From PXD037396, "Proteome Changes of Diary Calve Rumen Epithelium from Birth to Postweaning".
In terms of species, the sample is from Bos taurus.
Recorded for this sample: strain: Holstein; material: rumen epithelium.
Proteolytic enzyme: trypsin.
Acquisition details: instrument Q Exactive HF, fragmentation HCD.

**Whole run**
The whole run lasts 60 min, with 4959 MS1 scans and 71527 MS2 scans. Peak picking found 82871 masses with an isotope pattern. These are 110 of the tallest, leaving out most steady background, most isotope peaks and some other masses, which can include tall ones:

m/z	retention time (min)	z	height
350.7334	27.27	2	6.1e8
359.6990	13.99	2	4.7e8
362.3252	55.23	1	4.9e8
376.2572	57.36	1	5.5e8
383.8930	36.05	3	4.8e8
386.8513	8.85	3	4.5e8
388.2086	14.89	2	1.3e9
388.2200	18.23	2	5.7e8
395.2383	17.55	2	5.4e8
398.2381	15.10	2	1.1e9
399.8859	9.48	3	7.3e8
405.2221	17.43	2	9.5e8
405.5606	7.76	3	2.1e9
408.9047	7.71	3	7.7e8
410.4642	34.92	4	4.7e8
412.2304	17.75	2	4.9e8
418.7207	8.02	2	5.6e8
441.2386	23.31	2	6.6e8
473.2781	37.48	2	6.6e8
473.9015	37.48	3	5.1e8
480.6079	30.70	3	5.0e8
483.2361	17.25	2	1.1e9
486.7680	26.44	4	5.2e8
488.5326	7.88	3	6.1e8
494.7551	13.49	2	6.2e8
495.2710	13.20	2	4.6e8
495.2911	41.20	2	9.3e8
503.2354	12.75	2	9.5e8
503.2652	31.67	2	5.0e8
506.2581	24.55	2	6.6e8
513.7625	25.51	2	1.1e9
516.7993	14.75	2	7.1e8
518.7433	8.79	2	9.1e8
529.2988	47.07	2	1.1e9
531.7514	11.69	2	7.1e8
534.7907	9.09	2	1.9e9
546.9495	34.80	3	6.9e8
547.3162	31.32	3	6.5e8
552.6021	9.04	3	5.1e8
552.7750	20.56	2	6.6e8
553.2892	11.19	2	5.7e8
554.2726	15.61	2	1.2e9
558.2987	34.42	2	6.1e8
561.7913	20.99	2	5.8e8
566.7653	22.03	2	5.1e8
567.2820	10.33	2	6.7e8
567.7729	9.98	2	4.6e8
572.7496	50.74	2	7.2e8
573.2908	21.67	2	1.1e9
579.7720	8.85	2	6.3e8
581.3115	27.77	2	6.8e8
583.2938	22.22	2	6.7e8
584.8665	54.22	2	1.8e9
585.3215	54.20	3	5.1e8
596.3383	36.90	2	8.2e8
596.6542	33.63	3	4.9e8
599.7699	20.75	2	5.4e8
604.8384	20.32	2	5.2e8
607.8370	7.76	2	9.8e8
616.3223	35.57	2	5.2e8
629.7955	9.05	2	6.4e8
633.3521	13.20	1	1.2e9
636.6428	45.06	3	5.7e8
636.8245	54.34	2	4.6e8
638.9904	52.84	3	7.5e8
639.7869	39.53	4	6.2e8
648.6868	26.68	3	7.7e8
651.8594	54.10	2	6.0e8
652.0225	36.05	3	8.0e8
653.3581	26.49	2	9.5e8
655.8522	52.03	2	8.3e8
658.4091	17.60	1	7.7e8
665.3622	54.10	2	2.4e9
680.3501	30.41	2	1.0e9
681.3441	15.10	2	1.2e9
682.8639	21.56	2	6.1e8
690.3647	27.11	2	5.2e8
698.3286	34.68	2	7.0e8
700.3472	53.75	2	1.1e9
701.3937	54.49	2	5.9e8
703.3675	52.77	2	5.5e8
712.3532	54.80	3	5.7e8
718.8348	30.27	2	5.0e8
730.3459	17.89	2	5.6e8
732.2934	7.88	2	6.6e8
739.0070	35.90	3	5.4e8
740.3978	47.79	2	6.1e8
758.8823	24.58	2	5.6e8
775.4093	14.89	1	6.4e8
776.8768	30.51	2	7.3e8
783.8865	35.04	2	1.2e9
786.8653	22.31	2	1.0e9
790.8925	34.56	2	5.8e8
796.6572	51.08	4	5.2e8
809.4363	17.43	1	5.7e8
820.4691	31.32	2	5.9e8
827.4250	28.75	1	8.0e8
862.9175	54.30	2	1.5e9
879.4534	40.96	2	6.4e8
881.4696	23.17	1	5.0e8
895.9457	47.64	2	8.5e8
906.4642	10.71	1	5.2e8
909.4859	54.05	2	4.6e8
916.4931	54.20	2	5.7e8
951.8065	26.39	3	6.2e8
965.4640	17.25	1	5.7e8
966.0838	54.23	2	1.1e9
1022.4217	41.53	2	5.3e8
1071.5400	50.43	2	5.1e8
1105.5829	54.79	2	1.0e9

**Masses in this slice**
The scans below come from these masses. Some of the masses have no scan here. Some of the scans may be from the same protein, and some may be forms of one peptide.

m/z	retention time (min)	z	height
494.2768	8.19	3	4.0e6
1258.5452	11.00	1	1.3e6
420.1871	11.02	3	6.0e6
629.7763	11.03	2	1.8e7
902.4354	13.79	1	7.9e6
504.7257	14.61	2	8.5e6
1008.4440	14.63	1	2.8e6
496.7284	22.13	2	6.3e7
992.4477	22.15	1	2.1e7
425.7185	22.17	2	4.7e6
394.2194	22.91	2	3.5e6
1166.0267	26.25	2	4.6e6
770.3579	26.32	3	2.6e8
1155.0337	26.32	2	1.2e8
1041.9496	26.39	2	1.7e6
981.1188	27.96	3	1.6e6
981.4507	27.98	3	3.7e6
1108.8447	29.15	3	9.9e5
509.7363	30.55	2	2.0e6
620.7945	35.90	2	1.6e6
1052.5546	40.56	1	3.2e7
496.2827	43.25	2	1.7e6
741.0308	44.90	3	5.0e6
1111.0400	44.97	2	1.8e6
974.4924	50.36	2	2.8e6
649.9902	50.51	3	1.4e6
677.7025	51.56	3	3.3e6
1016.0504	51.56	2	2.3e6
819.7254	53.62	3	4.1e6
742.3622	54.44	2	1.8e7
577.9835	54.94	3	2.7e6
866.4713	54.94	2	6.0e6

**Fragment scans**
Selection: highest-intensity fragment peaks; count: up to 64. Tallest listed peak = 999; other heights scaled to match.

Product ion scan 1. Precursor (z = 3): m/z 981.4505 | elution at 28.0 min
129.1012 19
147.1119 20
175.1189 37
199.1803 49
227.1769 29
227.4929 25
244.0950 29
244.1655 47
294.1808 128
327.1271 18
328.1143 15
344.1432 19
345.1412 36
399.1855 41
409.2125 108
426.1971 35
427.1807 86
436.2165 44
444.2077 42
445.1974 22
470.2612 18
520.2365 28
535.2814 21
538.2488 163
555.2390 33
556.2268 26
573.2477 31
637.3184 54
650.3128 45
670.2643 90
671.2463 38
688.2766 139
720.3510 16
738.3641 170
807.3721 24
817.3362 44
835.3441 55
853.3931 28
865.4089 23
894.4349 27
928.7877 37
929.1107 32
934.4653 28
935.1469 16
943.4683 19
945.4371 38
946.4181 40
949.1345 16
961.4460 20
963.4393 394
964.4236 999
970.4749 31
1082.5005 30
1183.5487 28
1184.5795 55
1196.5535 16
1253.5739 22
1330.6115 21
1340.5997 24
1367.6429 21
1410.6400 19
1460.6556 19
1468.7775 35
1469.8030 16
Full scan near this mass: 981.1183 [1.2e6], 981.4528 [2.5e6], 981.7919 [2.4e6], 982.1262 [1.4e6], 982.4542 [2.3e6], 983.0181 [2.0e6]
Best hit: LLEGEDAHLSSSQFSSGSQ(+0.98)SSRDVSSSR with an M+1 precursor [90%]
Source protein: Keratin, type I cytoskeletal 14 (KRT14, F1MC11) (or a close relative)
Labelled peaks: {"y1": 175.1189, "a2": 199.1803, "b2": 227.1769, "y4": 436.2165, "y5": 535.2814, "y6": 650.3128, "b8": 865.4089, "y9-NH3": 963.4393, "y11": 1196.5535, "y12": 1253.5739, "y13": 1340.5997, "b13": 1367.6429}

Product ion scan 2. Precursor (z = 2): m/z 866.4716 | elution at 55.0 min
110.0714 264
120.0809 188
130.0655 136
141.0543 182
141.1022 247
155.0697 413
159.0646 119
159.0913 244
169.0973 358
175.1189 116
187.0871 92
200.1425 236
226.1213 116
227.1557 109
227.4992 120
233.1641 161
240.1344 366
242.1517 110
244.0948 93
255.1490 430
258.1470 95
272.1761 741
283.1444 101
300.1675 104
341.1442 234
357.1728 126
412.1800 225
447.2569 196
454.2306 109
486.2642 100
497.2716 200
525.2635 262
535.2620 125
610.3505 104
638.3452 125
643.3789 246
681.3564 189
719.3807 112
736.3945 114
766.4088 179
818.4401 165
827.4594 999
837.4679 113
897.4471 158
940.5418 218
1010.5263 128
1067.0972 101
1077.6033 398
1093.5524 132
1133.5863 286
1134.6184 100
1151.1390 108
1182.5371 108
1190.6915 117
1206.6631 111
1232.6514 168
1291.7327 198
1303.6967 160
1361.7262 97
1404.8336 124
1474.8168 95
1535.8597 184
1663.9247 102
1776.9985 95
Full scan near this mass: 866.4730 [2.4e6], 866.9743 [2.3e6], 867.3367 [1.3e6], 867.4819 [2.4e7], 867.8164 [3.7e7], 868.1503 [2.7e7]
Best hit: LFPAAVDTVVAIMAEGK [90%]
Source protein: PUA domain-containing protein (LOC515358, A0AAA9SNR2)
Labelled peaks: {"imm(F)": 120.0809, "a2": 233.1641, "y5": 535.2620, "y7": 719.3807, "y15^2": 736.3945, "y8": 818.4401, "y11": 1133.5863, "y12": 1232.6514, "y13": 1303.6967}

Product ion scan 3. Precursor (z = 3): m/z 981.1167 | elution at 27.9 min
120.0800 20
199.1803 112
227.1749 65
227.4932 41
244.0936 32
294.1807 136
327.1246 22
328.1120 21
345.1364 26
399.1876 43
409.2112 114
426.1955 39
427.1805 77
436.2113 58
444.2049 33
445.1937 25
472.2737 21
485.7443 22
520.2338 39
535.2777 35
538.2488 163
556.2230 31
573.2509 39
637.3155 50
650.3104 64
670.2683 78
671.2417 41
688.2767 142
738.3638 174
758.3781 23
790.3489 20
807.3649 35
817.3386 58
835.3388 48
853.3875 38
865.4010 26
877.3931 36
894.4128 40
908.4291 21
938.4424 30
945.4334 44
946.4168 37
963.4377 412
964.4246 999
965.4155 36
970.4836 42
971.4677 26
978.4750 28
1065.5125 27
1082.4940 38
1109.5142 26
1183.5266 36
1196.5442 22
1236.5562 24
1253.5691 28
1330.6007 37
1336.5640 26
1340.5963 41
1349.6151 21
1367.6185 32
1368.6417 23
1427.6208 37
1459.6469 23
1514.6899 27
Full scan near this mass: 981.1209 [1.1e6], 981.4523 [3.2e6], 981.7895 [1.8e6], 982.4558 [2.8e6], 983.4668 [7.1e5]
Best hit: LLEGEDAHLSSSQFSSGSQSSR(+0.98)DVSSSR [90%]
Source protein: Keratin, type I cytoskeletal 14 (KRT14, F1MC11) (or a close relative)
Labelled peaks: {"imm(F)": 120.0800, "a2": 199.1803, "b2": 227.1749, "y4": 436.2113, "y5": 535.2777, "y6": 650.3104, "y7-NH3": 790.3489, "b8": 865.4010, "y8-NH3": 877.3931, "y8": 894.4128, "y9-H2O": 963.4377, "y9-NH3": 964.4246, "b9": 978.4750, "b10": 1065.5125, "y10": 1109.5142, "y11": 1196.5442, "y12-NH3": 1236.5562, "y12": 1253.5691, "y13": 1340.5963, "b13-H2O": 1349.6151, "b13": 1367.6185, "y14": 1427.6208, "b14": 1514.6899}

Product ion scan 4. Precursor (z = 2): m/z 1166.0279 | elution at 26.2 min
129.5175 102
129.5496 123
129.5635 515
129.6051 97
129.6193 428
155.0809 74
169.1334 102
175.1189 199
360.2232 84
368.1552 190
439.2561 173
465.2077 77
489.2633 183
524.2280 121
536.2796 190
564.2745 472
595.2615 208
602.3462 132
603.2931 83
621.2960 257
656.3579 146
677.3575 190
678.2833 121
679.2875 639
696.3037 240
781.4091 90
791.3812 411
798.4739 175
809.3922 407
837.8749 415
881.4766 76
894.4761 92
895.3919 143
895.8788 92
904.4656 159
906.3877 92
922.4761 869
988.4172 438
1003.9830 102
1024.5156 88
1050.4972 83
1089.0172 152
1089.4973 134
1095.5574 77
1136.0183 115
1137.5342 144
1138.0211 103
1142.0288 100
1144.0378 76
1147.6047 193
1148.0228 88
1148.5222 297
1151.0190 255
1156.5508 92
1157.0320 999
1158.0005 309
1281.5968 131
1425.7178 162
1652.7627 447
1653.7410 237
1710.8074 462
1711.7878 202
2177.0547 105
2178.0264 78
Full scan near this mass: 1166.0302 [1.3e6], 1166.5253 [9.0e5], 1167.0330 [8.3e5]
Best hit: no peptide assigned

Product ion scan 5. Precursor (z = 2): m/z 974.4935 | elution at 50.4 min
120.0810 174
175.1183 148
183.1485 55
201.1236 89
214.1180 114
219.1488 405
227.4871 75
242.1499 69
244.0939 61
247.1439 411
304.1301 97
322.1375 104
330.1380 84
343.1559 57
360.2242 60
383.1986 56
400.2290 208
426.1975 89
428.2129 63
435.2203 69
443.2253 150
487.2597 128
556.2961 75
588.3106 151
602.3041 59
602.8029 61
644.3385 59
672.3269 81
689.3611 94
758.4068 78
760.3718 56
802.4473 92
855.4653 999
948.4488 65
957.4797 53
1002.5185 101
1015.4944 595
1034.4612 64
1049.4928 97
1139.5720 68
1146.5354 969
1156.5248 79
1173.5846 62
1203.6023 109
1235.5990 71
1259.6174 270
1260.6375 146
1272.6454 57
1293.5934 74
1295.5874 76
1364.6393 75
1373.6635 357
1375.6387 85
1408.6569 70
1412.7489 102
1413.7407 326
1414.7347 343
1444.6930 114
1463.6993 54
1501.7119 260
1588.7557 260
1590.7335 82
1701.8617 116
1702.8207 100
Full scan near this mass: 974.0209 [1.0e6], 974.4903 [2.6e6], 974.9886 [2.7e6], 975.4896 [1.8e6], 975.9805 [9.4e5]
Best hit: FVLSGANIMC(+57.02)PGLTSPGAR [99%]
Source protein: PUA domain-containing protein (LOC515358, A0AAA9SNR2)
Labelled peaks: {"imm(F)": 120.0810, "y1": 175.1183, "int(LS)": 201.1236, "a2": 219.1488, "b2": 247.1439, "int(SGAN)": 330.1380, "b3": 360.2242, "y4-NH3": 383.1986, "y4": 400.2290, "y5": 487.2597, "y6": 588.3106, "b7-NH3": 672.3269, "b7": 689.3611, "y8": 758.4068, "b8": 802.4473, "y9": 855.4653, "y10": 1015.4944, "y11": 1146.5354, "y12": 1259.6174, "y13": 1373.6635, "y14": 1444.6930, "y15": 1501.7119, "y16": 1588.7557, "y17": 1701.8617, "b17": 1702.8207}

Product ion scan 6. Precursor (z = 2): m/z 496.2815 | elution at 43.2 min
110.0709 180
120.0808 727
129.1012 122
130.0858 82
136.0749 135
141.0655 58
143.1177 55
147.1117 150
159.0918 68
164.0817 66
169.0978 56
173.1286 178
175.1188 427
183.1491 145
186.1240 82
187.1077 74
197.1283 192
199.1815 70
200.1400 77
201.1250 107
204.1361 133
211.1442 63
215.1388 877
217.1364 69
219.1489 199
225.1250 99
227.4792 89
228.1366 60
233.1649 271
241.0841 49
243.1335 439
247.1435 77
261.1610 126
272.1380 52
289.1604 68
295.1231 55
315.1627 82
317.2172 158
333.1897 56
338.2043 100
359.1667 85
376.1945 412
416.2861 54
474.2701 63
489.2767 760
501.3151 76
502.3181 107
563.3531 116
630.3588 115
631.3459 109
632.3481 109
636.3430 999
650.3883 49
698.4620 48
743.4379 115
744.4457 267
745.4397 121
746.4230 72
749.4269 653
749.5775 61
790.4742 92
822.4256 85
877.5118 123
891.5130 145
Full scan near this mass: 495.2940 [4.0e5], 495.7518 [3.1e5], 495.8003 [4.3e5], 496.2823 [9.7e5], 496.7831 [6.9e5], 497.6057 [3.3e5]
Best hit: ELLFLSNR [99%]
Source protein: Small ribosomal subunit protein mS29 (DAP3, P82922)
Labelled peaks: {"imm(F)": 120.0808, "y1": 175.1188, "a2": 215.1388, "b2-H2O": 225.1250, "int(LF-CO)": 233.1649, "b2": 243.1335, "int(LF)": 261.1610, "y2-NH3": 272.1380, "y2": 289.1604, "b3-H2O": 338.2043, "y3-NH3": 359.1667, "y3": 376.1945, "y4": 489.2767, "y5": 636.3430, "y6": 749.4269}
Probably mixed in: LSNIFVIGK [z=2] - y1 147.1117, b3 315.1627, y3 317.2172, y4 416.2861, y5 563.3531, y8 877.5118

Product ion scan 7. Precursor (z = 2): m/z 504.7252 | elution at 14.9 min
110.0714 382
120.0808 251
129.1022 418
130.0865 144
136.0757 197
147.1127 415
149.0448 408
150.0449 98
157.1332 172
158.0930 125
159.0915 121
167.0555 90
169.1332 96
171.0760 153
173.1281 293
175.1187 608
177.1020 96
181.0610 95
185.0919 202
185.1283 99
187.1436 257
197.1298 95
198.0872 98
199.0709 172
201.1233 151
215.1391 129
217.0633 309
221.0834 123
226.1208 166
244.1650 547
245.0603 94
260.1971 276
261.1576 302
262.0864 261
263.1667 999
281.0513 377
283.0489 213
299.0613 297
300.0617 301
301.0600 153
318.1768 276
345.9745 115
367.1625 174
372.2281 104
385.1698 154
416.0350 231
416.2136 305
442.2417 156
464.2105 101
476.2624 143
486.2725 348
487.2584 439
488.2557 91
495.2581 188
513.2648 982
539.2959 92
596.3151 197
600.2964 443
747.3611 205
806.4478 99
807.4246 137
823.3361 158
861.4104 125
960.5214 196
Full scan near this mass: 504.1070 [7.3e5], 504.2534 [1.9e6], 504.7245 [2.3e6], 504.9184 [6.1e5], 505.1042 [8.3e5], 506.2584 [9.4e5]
Best hit: M(+15.99)NFSPPGDK [99%]
Source protein: Hydroxymethylglutaryl-CoA synthase, mitochondrial (HMGCS2, Q2KIE6)
Labelled peaks: {"imm(F)": 120.0808, "y1-H2O": 129.1022, "y1-NH3": 130.0865, "y1": 147.1127, "b2-CH4SO": 198.0872, "b2-NH3": 245.0603, "b2": 262.0864, "int(PPGD)": 367.1625, "y4": 416.2136, "y5-H2O": 495.2581, "y5": 513.2648, "y6": 600.2964, "y7": 747.3611, "y8": 861.4104}

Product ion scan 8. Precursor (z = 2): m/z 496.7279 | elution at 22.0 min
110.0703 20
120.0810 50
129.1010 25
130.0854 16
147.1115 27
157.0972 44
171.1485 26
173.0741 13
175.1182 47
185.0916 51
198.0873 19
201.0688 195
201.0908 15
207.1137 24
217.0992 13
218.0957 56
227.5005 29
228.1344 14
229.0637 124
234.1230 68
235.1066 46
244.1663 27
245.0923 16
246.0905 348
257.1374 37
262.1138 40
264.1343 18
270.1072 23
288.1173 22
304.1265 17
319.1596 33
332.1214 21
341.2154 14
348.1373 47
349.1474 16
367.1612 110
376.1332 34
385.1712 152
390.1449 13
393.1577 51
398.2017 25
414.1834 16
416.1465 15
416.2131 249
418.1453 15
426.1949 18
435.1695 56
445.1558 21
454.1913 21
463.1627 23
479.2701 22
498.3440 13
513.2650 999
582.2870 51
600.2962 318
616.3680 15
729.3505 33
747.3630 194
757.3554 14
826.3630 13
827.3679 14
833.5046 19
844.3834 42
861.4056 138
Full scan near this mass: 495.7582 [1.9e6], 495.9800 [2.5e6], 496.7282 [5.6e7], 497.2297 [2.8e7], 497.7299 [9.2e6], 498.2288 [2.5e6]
Compared with scan 7, this peptide measures about 15.99 Da lighter. The peaks in common include scan 7's y1, y4, y5, y6, y7 and y8. Moved by the same mass: scan 7's b2 to 246.0905.
Best hit: MNFSPPGDK [99%]
Source protein: Hydroxymethylglutaryl-CoA synthase, mitochondrial (HMGCS2, Q2KIE6)
Labelled peaks: {"imm(F)": 120.0810, "y1-H2O": 129.1010, "y1-NH3": 130.0854, "y1": 147.1115, "int(SP-CO)": 157.0972, "int(SP)": 185.0916, "int(FS-CO)": 207.1137, "a2": 218.0957, "b2-NH3": 229.0637, "int(FS)": 235.1066, "b2": 246.0905, "y5^2": 257.1374, "int(PGD)": 270.1072, "y3": 319.1596, "int(NFS)": 349.1474, "int(PPGD)": 367.1612, "b3-NH3": 376.1332, "b3": 393.1577, "y4-H2O": 398.2017, "y4": 416.2131, "b4-NH3": 463.1627, "y5": 513.2650, "y6-H2O": 582.2870, "y6": 600.2962, "y7-H2O": 729.3505, "y7": 747.3630, "y8-NH3": 844.3834, "y8": 861.4056}

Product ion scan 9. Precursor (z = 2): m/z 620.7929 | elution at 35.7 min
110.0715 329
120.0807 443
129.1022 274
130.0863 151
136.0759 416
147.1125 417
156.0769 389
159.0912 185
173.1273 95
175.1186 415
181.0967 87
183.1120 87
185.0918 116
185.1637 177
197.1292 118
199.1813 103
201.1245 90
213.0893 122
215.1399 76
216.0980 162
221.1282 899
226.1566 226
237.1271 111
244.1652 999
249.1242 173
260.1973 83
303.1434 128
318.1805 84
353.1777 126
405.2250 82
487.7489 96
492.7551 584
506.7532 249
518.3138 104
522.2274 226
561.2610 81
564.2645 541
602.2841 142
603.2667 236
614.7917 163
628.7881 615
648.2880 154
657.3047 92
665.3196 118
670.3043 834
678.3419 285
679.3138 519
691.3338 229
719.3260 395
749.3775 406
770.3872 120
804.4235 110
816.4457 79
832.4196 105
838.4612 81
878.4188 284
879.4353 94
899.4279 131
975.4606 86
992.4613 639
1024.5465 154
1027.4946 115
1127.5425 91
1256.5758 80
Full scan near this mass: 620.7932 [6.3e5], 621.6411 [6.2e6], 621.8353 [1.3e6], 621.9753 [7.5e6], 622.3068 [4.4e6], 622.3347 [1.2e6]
Best hit: TFNEAC(+57.02)LMVR [99%]
Source protein: Small ribosomal subunit protein mS29 (DAP3, P82922)
Labelled peaks: {"imm(F)": 120.0807, "y1": 175.1186, "a2": 221.1282, "b2": 249.1242, "y3": 405.2250, "y4": 518.3138, "y9-H2O^2": 561.2610, "y5": 678.3419, "y6": 749.3775, "y7": 878.4188, "y8": 992.4613}

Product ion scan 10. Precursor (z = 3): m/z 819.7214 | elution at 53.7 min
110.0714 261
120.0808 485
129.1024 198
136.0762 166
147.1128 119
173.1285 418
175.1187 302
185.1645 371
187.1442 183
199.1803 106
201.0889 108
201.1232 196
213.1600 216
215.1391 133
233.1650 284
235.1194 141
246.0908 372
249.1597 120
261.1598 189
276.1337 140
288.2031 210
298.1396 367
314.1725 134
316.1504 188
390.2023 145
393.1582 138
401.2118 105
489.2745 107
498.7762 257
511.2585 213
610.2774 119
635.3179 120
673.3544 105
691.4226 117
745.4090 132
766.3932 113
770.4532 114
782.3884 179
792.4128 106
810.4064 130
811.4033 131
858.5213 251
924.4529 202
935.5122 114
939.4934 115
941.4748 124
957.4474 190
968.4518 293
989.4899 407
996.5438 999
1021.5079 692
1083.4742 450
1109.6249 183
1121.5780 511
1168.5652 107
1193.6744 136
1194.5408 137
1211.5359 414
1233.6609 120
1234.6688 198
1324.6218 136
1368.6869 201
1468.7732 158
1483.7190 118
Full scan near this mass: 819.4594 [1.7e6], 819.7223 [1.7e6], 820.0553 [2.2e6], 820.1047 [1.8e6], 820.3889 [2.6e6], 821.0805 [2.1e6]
Compared with scan 8, this peptide measures about 1464.70 Da heavier. The peaks in common include scan 8's b2 and b3. Moved by the same mass, divided by the ion's charge: scan 8's y5^2 to 989.4899 (y17^2 here).
Best hit: MNFSPPGDKN(+0.98)SLFPGTWYLER [98%]
Source protein: Hydroxymethylglutaryl-CoA synthase, mitochondrial (HMGCS2, Q2KIE6)
Labelled peaks: {"imm(F)": 120.0808, "imm(Y)": 136.0762, "y1": 175.1187, "b2": 246.0908, "int(N(+0.98)SL-H2O)": 298.1396, "int(N(+0.98)SL)": 316.1504, "b3": 393.1582, "y8^2": 511.2585, "int(PPGDKN(+0.98))": 610.2774, "y5": 766.3932, "y7": 924.4529, "y17^2": 989.4899, "y8": 1021.5079, "y9": 1168.5652, "y11": 1368.6869, "y12": 1483.7190}

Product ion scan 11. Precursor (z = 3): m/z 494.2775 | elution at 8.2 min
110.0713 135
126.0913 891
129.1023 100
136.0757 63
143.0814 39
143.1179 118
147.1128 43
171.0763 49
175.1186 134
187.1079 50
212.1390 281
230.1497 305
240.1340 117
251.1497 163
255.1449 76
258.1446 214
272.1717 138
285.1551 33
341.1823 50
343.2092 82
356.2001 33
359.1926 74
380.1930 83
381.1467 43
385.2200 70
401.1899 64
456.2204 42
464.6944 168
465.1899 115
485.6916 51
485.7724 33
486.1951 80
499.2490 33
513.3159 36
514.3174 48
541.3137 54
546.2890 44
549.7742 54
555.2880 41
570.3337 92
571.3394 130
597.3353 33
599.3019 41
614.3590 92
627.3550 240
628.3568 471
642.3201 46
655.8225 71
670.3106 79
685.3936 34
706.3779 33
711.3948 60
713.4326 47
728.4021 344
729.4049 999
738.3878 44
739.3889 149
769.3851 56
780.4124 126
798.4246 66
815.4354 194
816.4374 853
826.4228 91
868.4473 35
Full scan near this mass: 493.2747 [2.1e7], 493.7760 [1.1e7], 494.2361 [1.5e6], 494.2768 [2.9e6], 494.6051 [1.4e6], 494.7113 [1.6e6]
Best hit: QVRTKVVDVHDGK [90%]
Source protein: Keratin, type I cytoskeletal 14 (KRT14, F1MC11) (or a close relative)
Labelled peaks: {"imm(H)": 110.0713, "y1-H2O": 129.1023, "y1": 147.1128, "y2-NH3": 187.1079, "y4": 456.2204, "b9^2": 513.3159, "y5": 555.2880, "y11^2": 627.3550, "y6": 670.3106, "y7": 769.3851, "y8": 868.4473}

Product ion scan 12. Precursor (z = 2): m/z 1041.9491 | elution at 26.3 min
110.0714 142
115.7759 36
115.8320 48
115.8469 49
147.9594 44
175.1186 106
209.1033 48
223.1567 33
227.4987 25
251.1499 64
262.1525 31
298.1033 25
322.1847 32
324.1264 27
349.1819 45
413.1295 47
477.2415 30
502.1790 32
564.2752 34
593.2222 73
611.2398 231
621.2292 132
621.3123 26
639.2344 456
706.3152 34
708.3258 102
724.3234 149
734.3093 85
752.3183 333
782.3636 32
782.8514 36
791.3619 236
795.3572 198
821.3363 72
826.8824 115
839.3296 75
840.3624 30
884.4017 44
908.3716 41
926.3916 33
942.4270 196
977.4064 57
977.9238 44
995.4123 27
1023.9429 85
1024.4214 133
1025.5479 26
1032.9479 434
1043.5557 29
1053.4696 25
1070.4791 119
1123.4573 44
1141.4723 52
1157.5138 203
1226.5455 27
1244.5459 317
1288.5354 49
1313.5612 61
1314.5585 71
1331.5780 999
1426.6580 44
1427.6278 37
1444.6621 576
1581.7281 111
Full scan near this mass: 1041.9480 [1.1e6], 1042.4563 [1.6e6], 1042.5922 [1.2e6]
Best hit: EGEDAHLSSSQFSSGSQSSR [99%]
Source protein: Keratin, type I cytoskeletal 14 (KRT14, F1MC11) (or a close relative)
Labelled peaks: {"imm(H)": 110.0714, "y1": 175.1186, "int(AH)": 209.1033, "int(HL-CO)": 223.1567, "int(HL)": 251.1499, "y2": 262.1525, "b3-H2O": 298.1033, "int(AHL)": 322.1847, "int(DAH)": 324.1264, "y3": 349.1819, "b4-H2O": 413.1295, "y4": 477.2415, "b5": 502.1790, "y5": 564.2752, "a6": 611.2398, "b6-H2O": 621.2292, "b6": 639.2344, "y7": 708.3258, "a7": 724.3234, "b7-H2O": 734.3093, "b7": 752.3183, "y15-H2O^2": 782.3636, "y15-NH3^2": 782.8514, "y15^2": 791.3619, "y8": 795.3572, "b8-H2O": 821.3363, "y16^2": 826.8824, "y17^2": 884.4017, "b9-H2O": 908.3716, "y9": 942.4270, "b10-H2O": 995.4123, "precursor-H2O^2": 1032.9479, "y10": 1070.4791, "b11-H2O": 1123.4573, "b11": 1141.4723, "y11": 1157.5138, "y12-H2O": 1226.5455, "y12": 1244.5459, "b12": 1288.5354, "y13-H2O": 1313.5612, "y13-NH3": 1314.5585, "y13": 1331.5780, "y14-H2O": 1426.6580, "y14-NH3": 1427.6278, "y14": 1444.6621, "y15": 1581.7281}

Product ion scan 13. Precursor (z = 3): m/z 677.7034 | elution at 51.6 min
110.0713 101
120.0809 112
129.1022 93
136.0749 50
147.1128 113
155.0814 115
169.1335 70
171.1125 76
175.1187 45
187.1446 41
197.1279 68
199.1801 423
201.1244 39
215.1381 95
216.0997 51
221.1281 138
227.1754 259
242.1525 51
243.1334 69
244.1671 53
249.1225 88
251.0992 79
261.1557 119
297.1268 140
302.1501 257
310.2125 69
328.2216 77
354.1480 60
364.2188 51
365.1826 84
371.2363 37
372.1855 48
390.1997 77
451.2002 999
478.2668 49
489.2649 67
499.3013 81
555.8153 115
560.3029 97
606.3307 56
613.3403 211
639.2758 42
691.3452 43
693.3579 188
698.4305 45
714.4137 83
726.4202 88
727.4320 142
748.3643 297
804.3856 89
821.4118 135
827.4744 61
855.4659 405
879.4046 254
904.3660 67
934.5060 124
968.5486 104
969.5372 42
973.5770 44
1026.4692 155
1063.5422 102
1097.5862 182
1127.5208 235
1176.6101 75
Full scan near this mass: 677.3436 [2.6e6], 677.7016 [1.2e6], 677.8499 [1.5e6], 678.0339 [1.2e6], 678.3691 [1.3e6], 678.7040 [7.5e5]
Best hit: RTLQNLEIELQSQLSMK [99%]
Source protein: Keratin, type I cytoskeletal 14 (KRT14, F1MC11) (or a close relative)
Labelled peaks: {"y1-H2O": 129.1022, "y1": 147.1128, "y3": 365.1826, "b3": 371.2363, "y4": 478.2668, "b4": 499.3013, "y5": 606.3307, "b5": 613.3403, "y6": 693.3579, "a6": 698.4305, "b6": 726.4202, "y7-NH3": 804.3856, "y7": 821.4118, "a7": 827.4744, "b7": 855.4659, "y8": 934.5060, "b8": 968.5486, "y9": 1063.5422, "b9": 1097.5862, "y10": 1176.6101}

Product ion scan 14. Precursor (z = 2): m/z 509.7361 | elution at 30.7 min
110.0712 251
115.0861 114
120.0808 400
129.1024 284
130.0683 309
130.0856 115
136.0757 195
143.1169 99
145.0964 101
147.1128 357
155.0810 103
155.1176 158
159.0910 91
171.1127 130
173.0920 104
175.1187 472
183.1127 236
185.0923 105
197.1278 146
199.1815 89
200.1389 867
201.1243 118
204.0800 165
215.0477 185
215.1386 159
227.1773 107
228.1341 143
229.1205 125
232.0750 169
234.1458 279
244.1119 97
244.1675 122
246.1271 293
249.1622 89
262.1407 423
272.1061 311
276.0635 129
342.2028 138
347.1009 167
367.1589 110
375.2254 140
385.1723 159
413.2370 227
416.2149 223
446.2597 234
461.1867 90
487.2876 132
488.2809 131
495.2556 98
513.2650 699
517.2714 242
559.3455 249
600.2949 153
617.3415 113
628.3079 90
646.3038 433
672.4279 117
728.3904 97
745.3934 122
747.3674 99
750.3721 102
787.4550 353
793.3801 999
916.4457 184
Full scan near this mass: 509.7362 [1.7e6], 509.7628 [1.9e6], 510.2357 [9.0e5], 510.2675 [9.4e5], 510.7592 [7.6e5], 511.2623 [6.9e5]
Against scan 8, this peptide measures about 26.02 Da heavier. The peaks in common include that scan's y1, y4, y5, y6 and y7. Shifted by that mass: scan 8's b2 to 272.1061.
Best hit: (+26.02)-MNFSPPGDK [90%]
Source protein: Hydroxymethylglutaryl-CoA synthase, mitochondrial (HMGCS2, Q2KIE6)
Labelled peaks: {"imm(F)": 120.0808, "y1-H2O": 129.1024, "a1": 130.0683, "y1-NH3": 130.0856, "y1": 147.1128, "a2": 244.1119, "y2": 262.1407, "b2": 272.1061, "int(PPGD)": 367.1589, "y4": 416.2149, "y5-H2O": 495.2556, "y5": 513.2650, "y6": 600.2949, "y7": 747.3674}

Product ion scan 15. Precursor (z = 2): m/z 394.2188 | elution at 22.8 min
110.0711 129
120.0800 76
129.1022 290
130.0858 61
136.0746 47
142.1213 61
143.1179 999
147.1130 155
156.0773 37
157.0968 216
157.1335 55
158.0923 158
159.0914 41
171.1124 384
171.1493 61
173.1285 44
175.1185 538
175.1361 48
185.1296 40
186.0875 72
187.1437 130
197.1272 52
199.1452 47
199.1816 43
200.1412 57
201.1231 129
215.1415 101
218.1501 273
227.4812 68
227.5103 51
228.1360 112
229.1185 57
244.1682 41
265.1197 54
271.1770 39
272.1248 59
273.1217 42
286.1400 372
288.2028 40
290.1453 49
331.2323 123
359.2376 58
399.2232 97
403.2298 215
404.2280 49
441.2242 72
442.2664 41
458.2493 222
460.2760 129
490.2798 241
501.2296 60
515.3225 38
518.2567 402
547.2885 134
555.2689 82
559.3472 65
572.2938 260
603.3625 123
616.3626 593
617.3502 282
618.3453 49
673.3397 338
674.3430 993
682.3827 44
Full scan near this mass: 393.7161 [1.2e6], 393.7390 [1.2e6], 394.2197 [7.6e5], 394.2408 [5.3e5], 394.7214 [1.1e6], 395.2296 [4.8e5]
Best hit: LGVDLDR [99%]
Source protein: NADH dehydrogenase [ubiquinone] iron-sulfur protein 5 (NDUFS5, Q02379)
Labelled peaks: {"a2": 143.1179, "y1-NH3": 158.0923, "b2": 171.1124, "y1": 175.1185, "int(GVD)": 272.1248, "y2-NH3": 273.1217, "y2": 290.1453, "y3": 403.2298, "y4-NH3": 501.2296, "y4": 518.2567, "y6": 674.3430}

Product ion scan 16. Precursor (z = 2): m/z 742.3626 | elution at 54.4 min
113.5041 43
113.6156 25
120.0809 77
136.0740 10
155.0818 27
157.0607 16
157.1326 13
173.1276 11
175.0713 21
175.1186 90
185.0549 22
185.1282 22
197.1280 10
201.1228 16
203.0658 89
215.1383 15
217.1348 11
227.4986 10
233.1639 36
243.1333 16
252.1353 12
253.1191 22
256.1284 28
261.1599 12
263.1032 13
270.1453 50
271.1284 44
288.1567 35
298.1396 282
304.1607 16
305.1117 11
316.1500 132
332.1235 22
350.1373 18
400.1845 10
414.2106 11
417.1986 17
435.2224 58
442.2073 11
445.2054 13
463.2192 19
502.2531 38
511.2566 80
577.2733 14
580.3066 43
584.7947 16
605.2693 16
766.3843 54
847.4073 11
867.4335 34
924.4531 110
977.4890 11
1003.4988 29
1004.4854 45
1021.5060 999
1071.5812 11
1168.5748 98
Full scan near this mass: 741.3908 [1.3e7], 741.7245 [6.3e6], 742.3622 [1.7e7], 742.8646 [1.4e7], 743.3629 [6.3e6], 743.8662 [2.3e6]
Relative to scan 10, the neutral mass is about 973.43 Da lighter. The peaks in common include that scan's y1, y5, y7, y8, y8^2 and y9.
Best hit: N(+0.98)SLFPGTWYLER [98%]
Source protein: Hydroxymethylglutaryl-CoA synthase, mitochondrial (HMGCS2, Q2KIE6)
Labelled peaks: {"imm(F)": 120.0809, "imm(Y)": 136.0740, "int(PG)": 155.0818, "int(SL-CO)": 173.1276, "a2": 175.0713, "y1": 175.1186, "b2-H2O": 185.0549, "int(SL)": 201.1228, "b2": 203.0658, "int(LE-CO)": 215.1383, "int(LF-CO)": 233.1639, "int(LE)": 243.1333, "int(PGT)": 256.1284, "int(LF)": 261.1599, "a3": 288.1567, "b3-H2O": 298.1396, "y2": 304.1607, "b3": 316.1500, "a4": 435.2224, "int(PGTW)": 442.2073, "b4-H2O": 445.2054, "b4": 463.2192, "y8-H2O^2": 502.2531, "y8^2": 511.2566, "y4": 580.3066, "y9^2": 584.7947, "int(PGTWY)": 605.2693, "y5": 766.3843, "y6": 867.4335, "y7": 924.4531, "y8-H2O": 1003.4988, "y8-NH3": 1004.4854, "y8": 1021.5060, "y9": 1168.5748}

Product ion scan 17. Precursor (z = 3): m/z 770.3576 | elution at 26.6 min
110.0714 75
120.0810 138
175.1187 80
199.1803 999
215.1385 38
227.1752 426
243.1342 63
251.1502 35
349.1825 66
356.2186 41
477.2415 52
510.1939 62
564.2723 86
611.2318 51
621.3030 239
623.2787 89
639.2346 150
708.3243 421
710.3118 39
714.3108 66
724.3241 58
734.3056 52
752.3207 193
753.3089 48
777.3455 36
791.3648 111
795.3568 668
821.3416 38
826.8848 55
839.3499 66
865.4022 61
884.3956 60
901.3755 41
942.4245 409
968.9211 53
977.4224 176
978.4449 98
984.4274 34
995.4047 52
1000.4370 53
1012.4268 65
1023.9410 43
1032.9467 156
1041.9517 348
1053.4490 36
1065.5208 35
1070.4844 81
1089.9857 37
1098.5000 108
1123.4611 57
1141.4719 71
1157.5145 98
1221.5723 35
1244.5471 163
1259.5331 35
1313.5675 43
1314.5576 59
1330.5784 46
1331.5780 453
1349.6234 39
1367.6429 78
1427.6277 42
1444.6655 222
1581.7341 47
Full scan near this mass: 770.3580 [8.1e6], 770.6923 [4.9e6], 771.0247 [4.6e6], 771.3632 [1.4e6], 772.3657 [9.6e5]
Relative to scan 12, this peptide measures about 226.17 Da heavier. Shared peaks include that scan's y11, y12, y13, y14, y15, y15^2, y16^2 and y17^2. Shifted by that mass: scan 12's b6 to 865.4022 (b8 here), b11 to 1367.6429 (b13 here).
Best hit: LLEGEDAHLSSSQFSSGSQSSR [99%]
Source protein: Keratin, type I cytoskeletal 14 (KRT14, F1MC11) (or a close relative)
Labelled peaks: {"imm(H)": 110.0714, "imm(F)": 120.0810, "y1": 175.1187, "a2": 199.1803, "int(LE-CO)": 215.1385, "b2": 227.1752, "int(LE)": 243.1342, "int(HL)": 251.1502, "y3": 349.1825, "b3": 356.2186, "y4": 477.2415, "y5": 564.2723, "y7": 708.3243, "y8-H2O": 777.3455, "y15^2": 791.3648, "y8": 795.3568, "y16^2": 826.8848, "b8": 865.4022, "y17^2": 884.3956, "y9": 942.4245, "y19-NH3^2": 968.9211, "y19^2": 977.4224, "y20-H2O^2": 1032.9467, "y20^2": 1041.9517, "y10-NH3": 1053.4490, "b10": 1065.5208, "y10": 1070.4844, "y21-NH3^2": 1089.9857, "y21^2": 1098.5000, "y11": 1157.5145, "b12-H2O": 1221.5723, "y12": 1244.5471, "y13-H2O": 1313.5675, "y13-NH3": 1314.5576, "y13": 1331.5780, "b13-H2O": 1349.6234, "b13": 1367.6429, "y14-NH3": 1427.6277, "y14": 1444.6655, "y15": 1581.7341}
Probably mixed in: LPAC(+57.02)VVDC(+57.02)GTGYTK [z=2] - y8 901.3755, y9 1000.4370, y11 1259.5331, y12 1330.5784

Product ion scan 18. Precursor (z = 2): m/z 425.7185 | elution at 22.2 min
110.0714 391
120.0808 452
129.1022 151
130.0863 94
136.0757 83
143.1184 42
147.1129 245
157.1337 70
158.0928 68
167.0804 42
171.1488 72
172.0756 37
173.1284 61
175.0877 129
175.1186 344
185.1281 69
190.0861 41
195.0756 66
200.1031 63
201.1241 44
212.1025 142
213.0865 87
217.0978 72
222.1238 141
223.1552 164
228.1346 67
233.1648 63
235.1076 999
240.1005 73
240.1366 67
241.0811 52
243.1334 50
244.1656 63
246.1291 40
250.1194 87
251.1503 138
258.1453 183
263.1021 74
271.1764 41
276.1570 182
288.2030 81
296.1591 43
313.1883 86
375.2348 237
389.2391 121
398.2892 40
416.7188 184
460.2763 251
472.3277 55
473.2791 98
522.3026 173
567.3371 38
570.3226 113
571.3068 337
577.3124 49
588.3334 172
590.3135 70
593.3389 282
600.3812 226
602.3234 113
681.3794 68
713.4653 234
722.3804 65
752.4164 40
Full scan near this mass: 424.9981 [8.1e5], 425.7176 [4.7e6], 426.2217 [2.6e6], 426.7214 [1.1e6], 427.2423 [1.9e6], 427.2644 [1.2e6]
Best hit: DFQALEK [99%]
Source protein: Thioredoxin domain-containing protein 5 (TXNDC5, A0A3Q1LUG9)
Labelled peaks: {"imm(F)": 120.0808, "y1-H2O": 129.1022, "y1-NH3": 130.0863, "y1": 147.1129, "a2": 235.1076, "y2-H2O": 258.1453, "b2": 263.1021, "y2": 276.1570, "int(QAL)": 313.1883, "y3": 389.2391, "y4": 460.2763, "y5-H2O": 570.3226, "y5-NH3": 571.3068, "y5": 588.3334}
Probably mixed in: QEAFSIR [z=2] - y1 175.1186, y2 288.2030, y3 375.2348, y4 522.3026, y5 593.3389, y6 722.3804

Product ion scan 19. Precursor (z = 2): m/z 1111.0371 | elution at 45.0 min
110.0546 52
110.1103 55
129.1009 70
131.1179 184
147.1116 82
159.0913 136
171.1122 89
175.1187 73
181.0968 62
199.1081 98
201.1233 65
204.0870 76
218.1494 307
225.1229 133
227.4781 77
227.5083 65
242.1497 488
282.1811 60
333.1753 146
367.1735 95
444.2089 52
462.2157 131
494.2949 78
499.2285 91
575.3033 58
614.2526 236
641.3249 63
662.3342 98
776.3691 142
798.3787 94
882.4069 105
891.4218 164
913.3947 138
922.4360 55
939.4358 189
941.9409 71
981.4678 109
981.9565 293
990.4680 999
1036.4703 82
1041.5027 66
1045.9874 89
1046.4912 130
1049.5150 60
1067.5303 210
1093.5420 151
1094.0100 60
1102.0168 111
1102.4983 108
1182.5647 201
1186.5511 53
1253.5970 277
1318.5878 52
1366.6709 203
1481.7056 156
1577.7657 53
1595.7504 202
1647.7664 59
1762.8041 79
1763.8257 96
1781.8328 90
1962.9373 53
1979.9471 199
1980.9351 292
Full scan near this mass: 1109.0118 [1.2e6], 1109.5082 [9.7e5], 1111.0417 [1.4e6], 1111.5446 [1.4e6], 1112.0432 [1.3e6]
Best hit: LQPTWNDLADKYNSLEDAK [99%]
Source protein: Thioredoxin domain-containing protein 5 (TXNDC5, A0A3Q1LUG9)
Labelled peaks: {"y1-H2O": 129.1009, "y1": 147.1116, "imm(W)": 159.0913, "int(PT-CO)": 171.1122, "int(PT-H2O)": 181.0968, "int(PT)": 199.1081, "y2-NH3": 201.1233, "y2": 218.1494, "b2-NH3": 225.1229, "b2": 242.1497, "y3": 333.1753, "y4-H2O": 444.2089, "y4": 462.2157, "int(PTWN)": 499.2285, "y5": 575.3033, "int(PTWND)": 614.2526, "y6": 662.3342, "y7": 776.3691, "y14^2": 798.3787, "y15-H2O^2": 882.4069, "y15^2": 891.4218, "y8": 939.4358, "y16^2": 941.9409, "y17-H2O^2": 981.4678, "y17-NH3^2": 981.9565, "y17^2": 990.4680, "y18-NH3^2": 1045.9874, "y18-NH3^2 13C": 1046.4912, "y9-H2O": 1049.5150, "y9": 1067.5303, "y10": 1182.5647, "y11": 1253.5970, "y12": 1366.6709, "y13": 1481.7056, "y14": 1595.7504, "y15-H2O": 1763.8257, "y15": 1781.8328, "y17": 1979.9471, "y17 13C": 1980.9351}

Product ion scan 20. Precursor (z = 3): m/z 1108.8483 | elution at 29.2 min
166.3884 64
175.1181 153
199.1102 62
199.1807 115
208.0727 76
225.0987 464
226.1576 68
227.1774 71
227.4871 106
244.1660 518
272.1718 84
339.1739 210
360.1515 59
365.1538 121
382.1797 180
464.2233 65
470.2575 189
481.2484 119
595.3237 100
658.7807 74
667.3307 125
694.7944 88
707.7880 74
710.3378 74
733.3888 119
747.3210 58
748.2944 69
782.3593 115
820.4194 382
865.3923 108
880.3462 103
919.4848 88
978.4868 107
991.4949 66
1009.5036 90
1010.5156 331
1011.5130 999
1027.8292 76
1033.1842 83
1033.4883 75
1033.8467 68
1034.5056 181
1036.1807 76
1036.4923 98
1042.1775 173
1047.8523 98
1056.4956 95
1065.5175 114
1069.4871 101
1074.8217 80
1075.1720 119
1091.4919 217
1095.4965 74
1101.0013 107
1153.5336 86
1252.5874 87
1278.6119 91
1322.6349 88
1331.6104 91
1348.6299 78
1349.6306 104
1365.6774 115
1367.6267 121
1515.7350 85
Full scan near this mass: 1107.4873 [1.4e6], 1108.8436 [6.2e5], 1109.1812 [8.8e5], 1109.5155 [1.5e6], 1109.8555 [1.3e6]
Relative to scan 3, this peptide measures about 383.19 Da heavier. Shared peaks include scan 3's b2, b8, b9, b10 and b13.
Best hit: LLEGEDAHLSSSQFSSGSQSSRDVSSSR(+0.98)QVR [70%] or LLEGEDAHLSSSQFSSGSQSSRDVSSSRQ(+0.98)VR [15%]
The site of the modification is ambiguous.
Source protein: Keratin, type I cytoskeletal 14 (KRT14, F1MC11) (or a close relative)
Labelled peaks for the leading candidate: {"y1": 175.1181, "a2": 199.1807, "b2": 227.1774, "b7-H2O": 710.3378, "y6": 733.3888, "y7": 820.4194, "b8": 865.3923, "y8": 919.4848, "b9": 978.4868, "y9": 1034.5056, "b10": 1065.5175, "b26-NH3^2": 1331.6104, "b13-H2O": 1349.6306, "b13": 1367.6267}

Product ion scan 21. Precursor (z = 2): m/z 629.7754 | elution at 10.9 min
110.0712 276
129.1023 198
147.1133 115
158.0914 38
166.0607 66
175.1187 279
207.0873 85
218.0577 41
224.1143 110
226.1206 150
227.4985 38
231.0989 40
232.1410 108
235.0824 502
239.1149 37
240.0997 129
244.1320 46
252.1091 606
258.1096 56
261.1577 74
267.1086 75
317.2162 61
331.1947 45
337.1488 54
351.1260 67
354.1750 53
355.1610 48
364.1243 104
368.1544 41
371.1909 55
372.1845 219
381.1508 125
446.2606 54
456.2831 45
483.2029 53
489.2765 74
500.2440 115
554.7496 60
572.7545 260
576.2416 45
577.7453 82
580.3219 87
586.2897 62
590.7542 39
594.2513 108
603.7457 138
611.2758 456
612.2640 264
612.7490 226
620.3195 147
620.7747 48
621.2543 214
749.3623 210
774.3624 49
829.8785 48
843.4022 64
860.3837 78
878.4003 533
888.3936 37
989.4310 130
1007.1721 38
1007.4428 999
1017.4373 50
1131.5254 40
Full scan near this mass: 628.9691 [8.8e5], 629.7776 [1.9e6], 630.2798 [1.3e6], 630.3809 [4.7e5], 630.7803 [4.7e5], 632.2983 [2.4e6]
Best hit: NHEEEMNSLR [98%]
Source protein: Keratin, type I cytoskeletal 14 (KRT14, F1MC11) (or a close relative)
Labelled peaks: {"imm(H)": 110.0712, "y1-NH3": 158.0914, "y1": 175.1187, "a2": 224.1143, "b2-NH3": 235.0824, "int(HE-CO)": 239.1149, "b2": 252.1091, "int(HE)": 267.1086, "b3-NH3": 364.1243, "b3": 381.1508, "y4": 489.2765, "y9^2": 572.7545, "y5": 620.3195, "precursor-H2O^2": 620.7747, "y6": 749.3623, "y7-H2O": 860.3837, "y7": 878.4003, "y8-H2O": 989.4310, "y8": 1007.4428}

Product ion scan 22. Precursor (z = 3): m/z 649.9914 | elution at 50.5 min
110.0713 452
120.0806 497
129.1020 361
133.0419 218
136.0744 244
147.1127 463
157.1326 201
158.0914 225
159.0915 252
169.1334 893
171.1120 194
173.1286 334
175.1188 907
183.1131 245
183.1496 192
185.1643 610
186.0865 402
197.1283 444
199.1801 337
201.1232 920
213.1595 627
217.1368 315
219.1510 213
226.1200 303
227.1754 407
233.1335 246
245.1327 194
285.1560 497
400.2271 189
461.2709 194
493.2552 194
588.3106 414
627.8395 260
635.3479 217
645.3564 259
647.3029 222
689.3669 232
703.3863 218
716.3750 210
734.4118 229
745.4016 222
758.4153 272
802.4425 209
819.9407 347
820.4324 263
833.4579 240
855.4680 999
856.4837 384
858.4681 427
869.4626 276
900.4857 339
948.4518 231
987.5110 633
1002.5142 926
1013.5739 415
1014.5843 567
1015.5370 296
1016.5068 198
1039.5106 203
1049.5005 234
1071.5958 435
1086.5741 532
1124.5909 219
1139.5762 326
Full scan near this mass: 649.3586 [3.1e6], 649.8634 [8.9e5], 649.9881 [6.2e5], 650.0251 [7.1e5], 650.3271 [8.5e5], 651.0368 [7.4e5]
The same neutral mass as scan 5, in a different charge state and at about the same time. Recurring here: scan 5's b7, b8, y1, y4, y6, y8 and y9.
Best hit: FVLSGANIMC(+57.02)PGLTSPGAR [90%]
Source protein: PUA domain-containing protein (LOC515358, A0AAA9SNR2)
Labelled peaks: {"imm(F)": 120.0806, "imm(C(cam))": 133.0419, "y1-NH3": 158.0914, "y1": 175.1188, "a2": 219.1510, "y4": 400.2271, "y6": 588.3106, "b7": 689.3669, "y8": 758.4153, "b8": 802.4425, "y9": 855.4680}

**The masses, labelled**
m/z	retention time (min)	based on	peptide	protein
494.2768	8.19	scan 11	QVRTKVVDVHDGK	KRT14 (or a close relative)
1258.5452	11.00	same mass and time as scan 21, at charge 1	NHEEEMNSLR	KRT14 (or a close relative)
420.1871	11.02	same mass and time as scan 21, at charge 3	NHEEEMNSLR	KRT14 (or a close relative)
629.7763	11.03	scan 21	NHEEEMNSLR	KRT14 (or a close relative)
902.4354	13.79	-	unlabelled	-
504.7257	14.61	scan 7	M(+15.99)NFSPPGDK	HMGCS2
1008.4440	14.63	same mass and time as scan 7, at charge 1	M(+15.99)NFSPPGDK	HMGCS2
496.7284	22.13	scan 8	MNFSPPGDK	HMGCS2
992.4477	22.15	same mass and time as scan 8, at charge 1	MNFSPPGDK	HMGCS2
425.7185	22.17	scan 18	DFQALEK	TXNDC5
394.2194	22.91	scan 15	LGVDLDR	NDUFS5
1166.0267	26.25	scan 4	unlabelled	-
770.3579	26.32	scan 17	LLEGEDAHLSSSQFSSGSQSSR	KRT14 (or a close relative)
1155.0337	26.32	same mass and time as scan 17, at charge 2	LLEGEDAHLSSSQFSSGSQSSR	KRT14 (or a close relative)
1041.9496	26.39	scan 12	EGEDAHLSSSQFSSGSQSSR	KRT14 (or a close relative)
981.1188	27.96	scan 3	LLEGEDAHLSSSQFSSGSQSSR(+0.98)DVSSSR	KRT14 (or a close relative)
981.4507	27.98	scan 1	LLEGEDAHLSSSQFSSGSQ(+0.98)SSRDVSSSR with an M+1 precursor	KRT14 (or a close relative)
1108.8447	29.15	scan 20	LLEGEDAHLSSSQFSSGSQSSRDVSSSR(+0.98)QVR (site uncertain)	KRT14 (or a close relative)
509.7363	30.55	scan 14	(+26.02)-MNFSPPGDK	HMGCS2
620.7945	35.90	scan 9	TFNEAC(+57.02)LMVR	DAP3
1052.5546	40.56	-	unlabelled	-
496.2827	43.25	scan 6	ELLFLSNR	DAP3
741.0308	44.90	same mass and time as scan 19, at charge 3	LQPTWNDLADKYNSLEDAK	TXNDC5
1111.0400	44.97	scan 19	LQPTWNDLADKYNSLEDAK	TXNDC5
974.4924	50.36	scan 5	FVLSGANIMC(+57.02)PGLTSPGAR	PUA domain-containing protein (A0AAA9SNR2)
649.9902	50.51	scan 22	FVLSGANIMC(+57.02)PGLTSPGAR	PUA domain-containing protein (A0AAA9SNR2)
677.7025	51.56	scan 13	RTLQNLEIELQSQLSMK	KRT14 (or a close relative)
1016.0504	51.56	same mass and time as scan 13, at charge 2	RTLQNLEIELQSQLSMK	KRT14 (or a close relative)
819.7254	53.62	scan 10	MNFSPPGDKN(+0.98)SLFPGTWYLER	HMGCS2
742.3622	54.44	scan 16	N(+0.98)SLFPGTWYLER	HMGCS2
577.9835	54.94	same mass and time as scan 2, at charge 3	LFPAAVDTVVAIMAEGK	PUA domain-containing protein (A0AAA9SNR2)
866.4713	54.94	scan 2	LFPAAVDTVVAIMAEGK	PUA domain-containing protein (A0AAA9SNR2)

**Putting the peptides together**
- Scans 1, 3, 11, 12, 13, 17, 20 and 21: 7 peptides of Keratin, type I cytoskeletal 14 (KRT14, F1MC11). These scans cover residues 296-305, 380-396 and 462-502 of its 515 residues.
- Scans 2, 5 and 22: 2 peptides of PUA domain-containing protein (LOC515358, A0AAA9SNR2). These scans cover residues 104-139 of its 254 residues.
- Scans 6 and 9: 2 peptides of Small ribosomal subunit protein mS29 (DAP3, P82922). These scans cover residues 92-101 and 378-385 of its 397 residues.
- Scans 7, 8, 10, 14 and 16: 3 peptides of Hydroxymethylglutaryl-CoA synthase, mitochondrial (HMGCS2, Q2KIE6). These scans cover residues 474-494 of its 508 residues.
- Scans 18 and 19: 2 peptides of Thioredoxin domain-containing protein 5 (TXNDC5, A0A3Q1LUG9). These scans cover residues 100-118 and 161-167 of its 437 residues.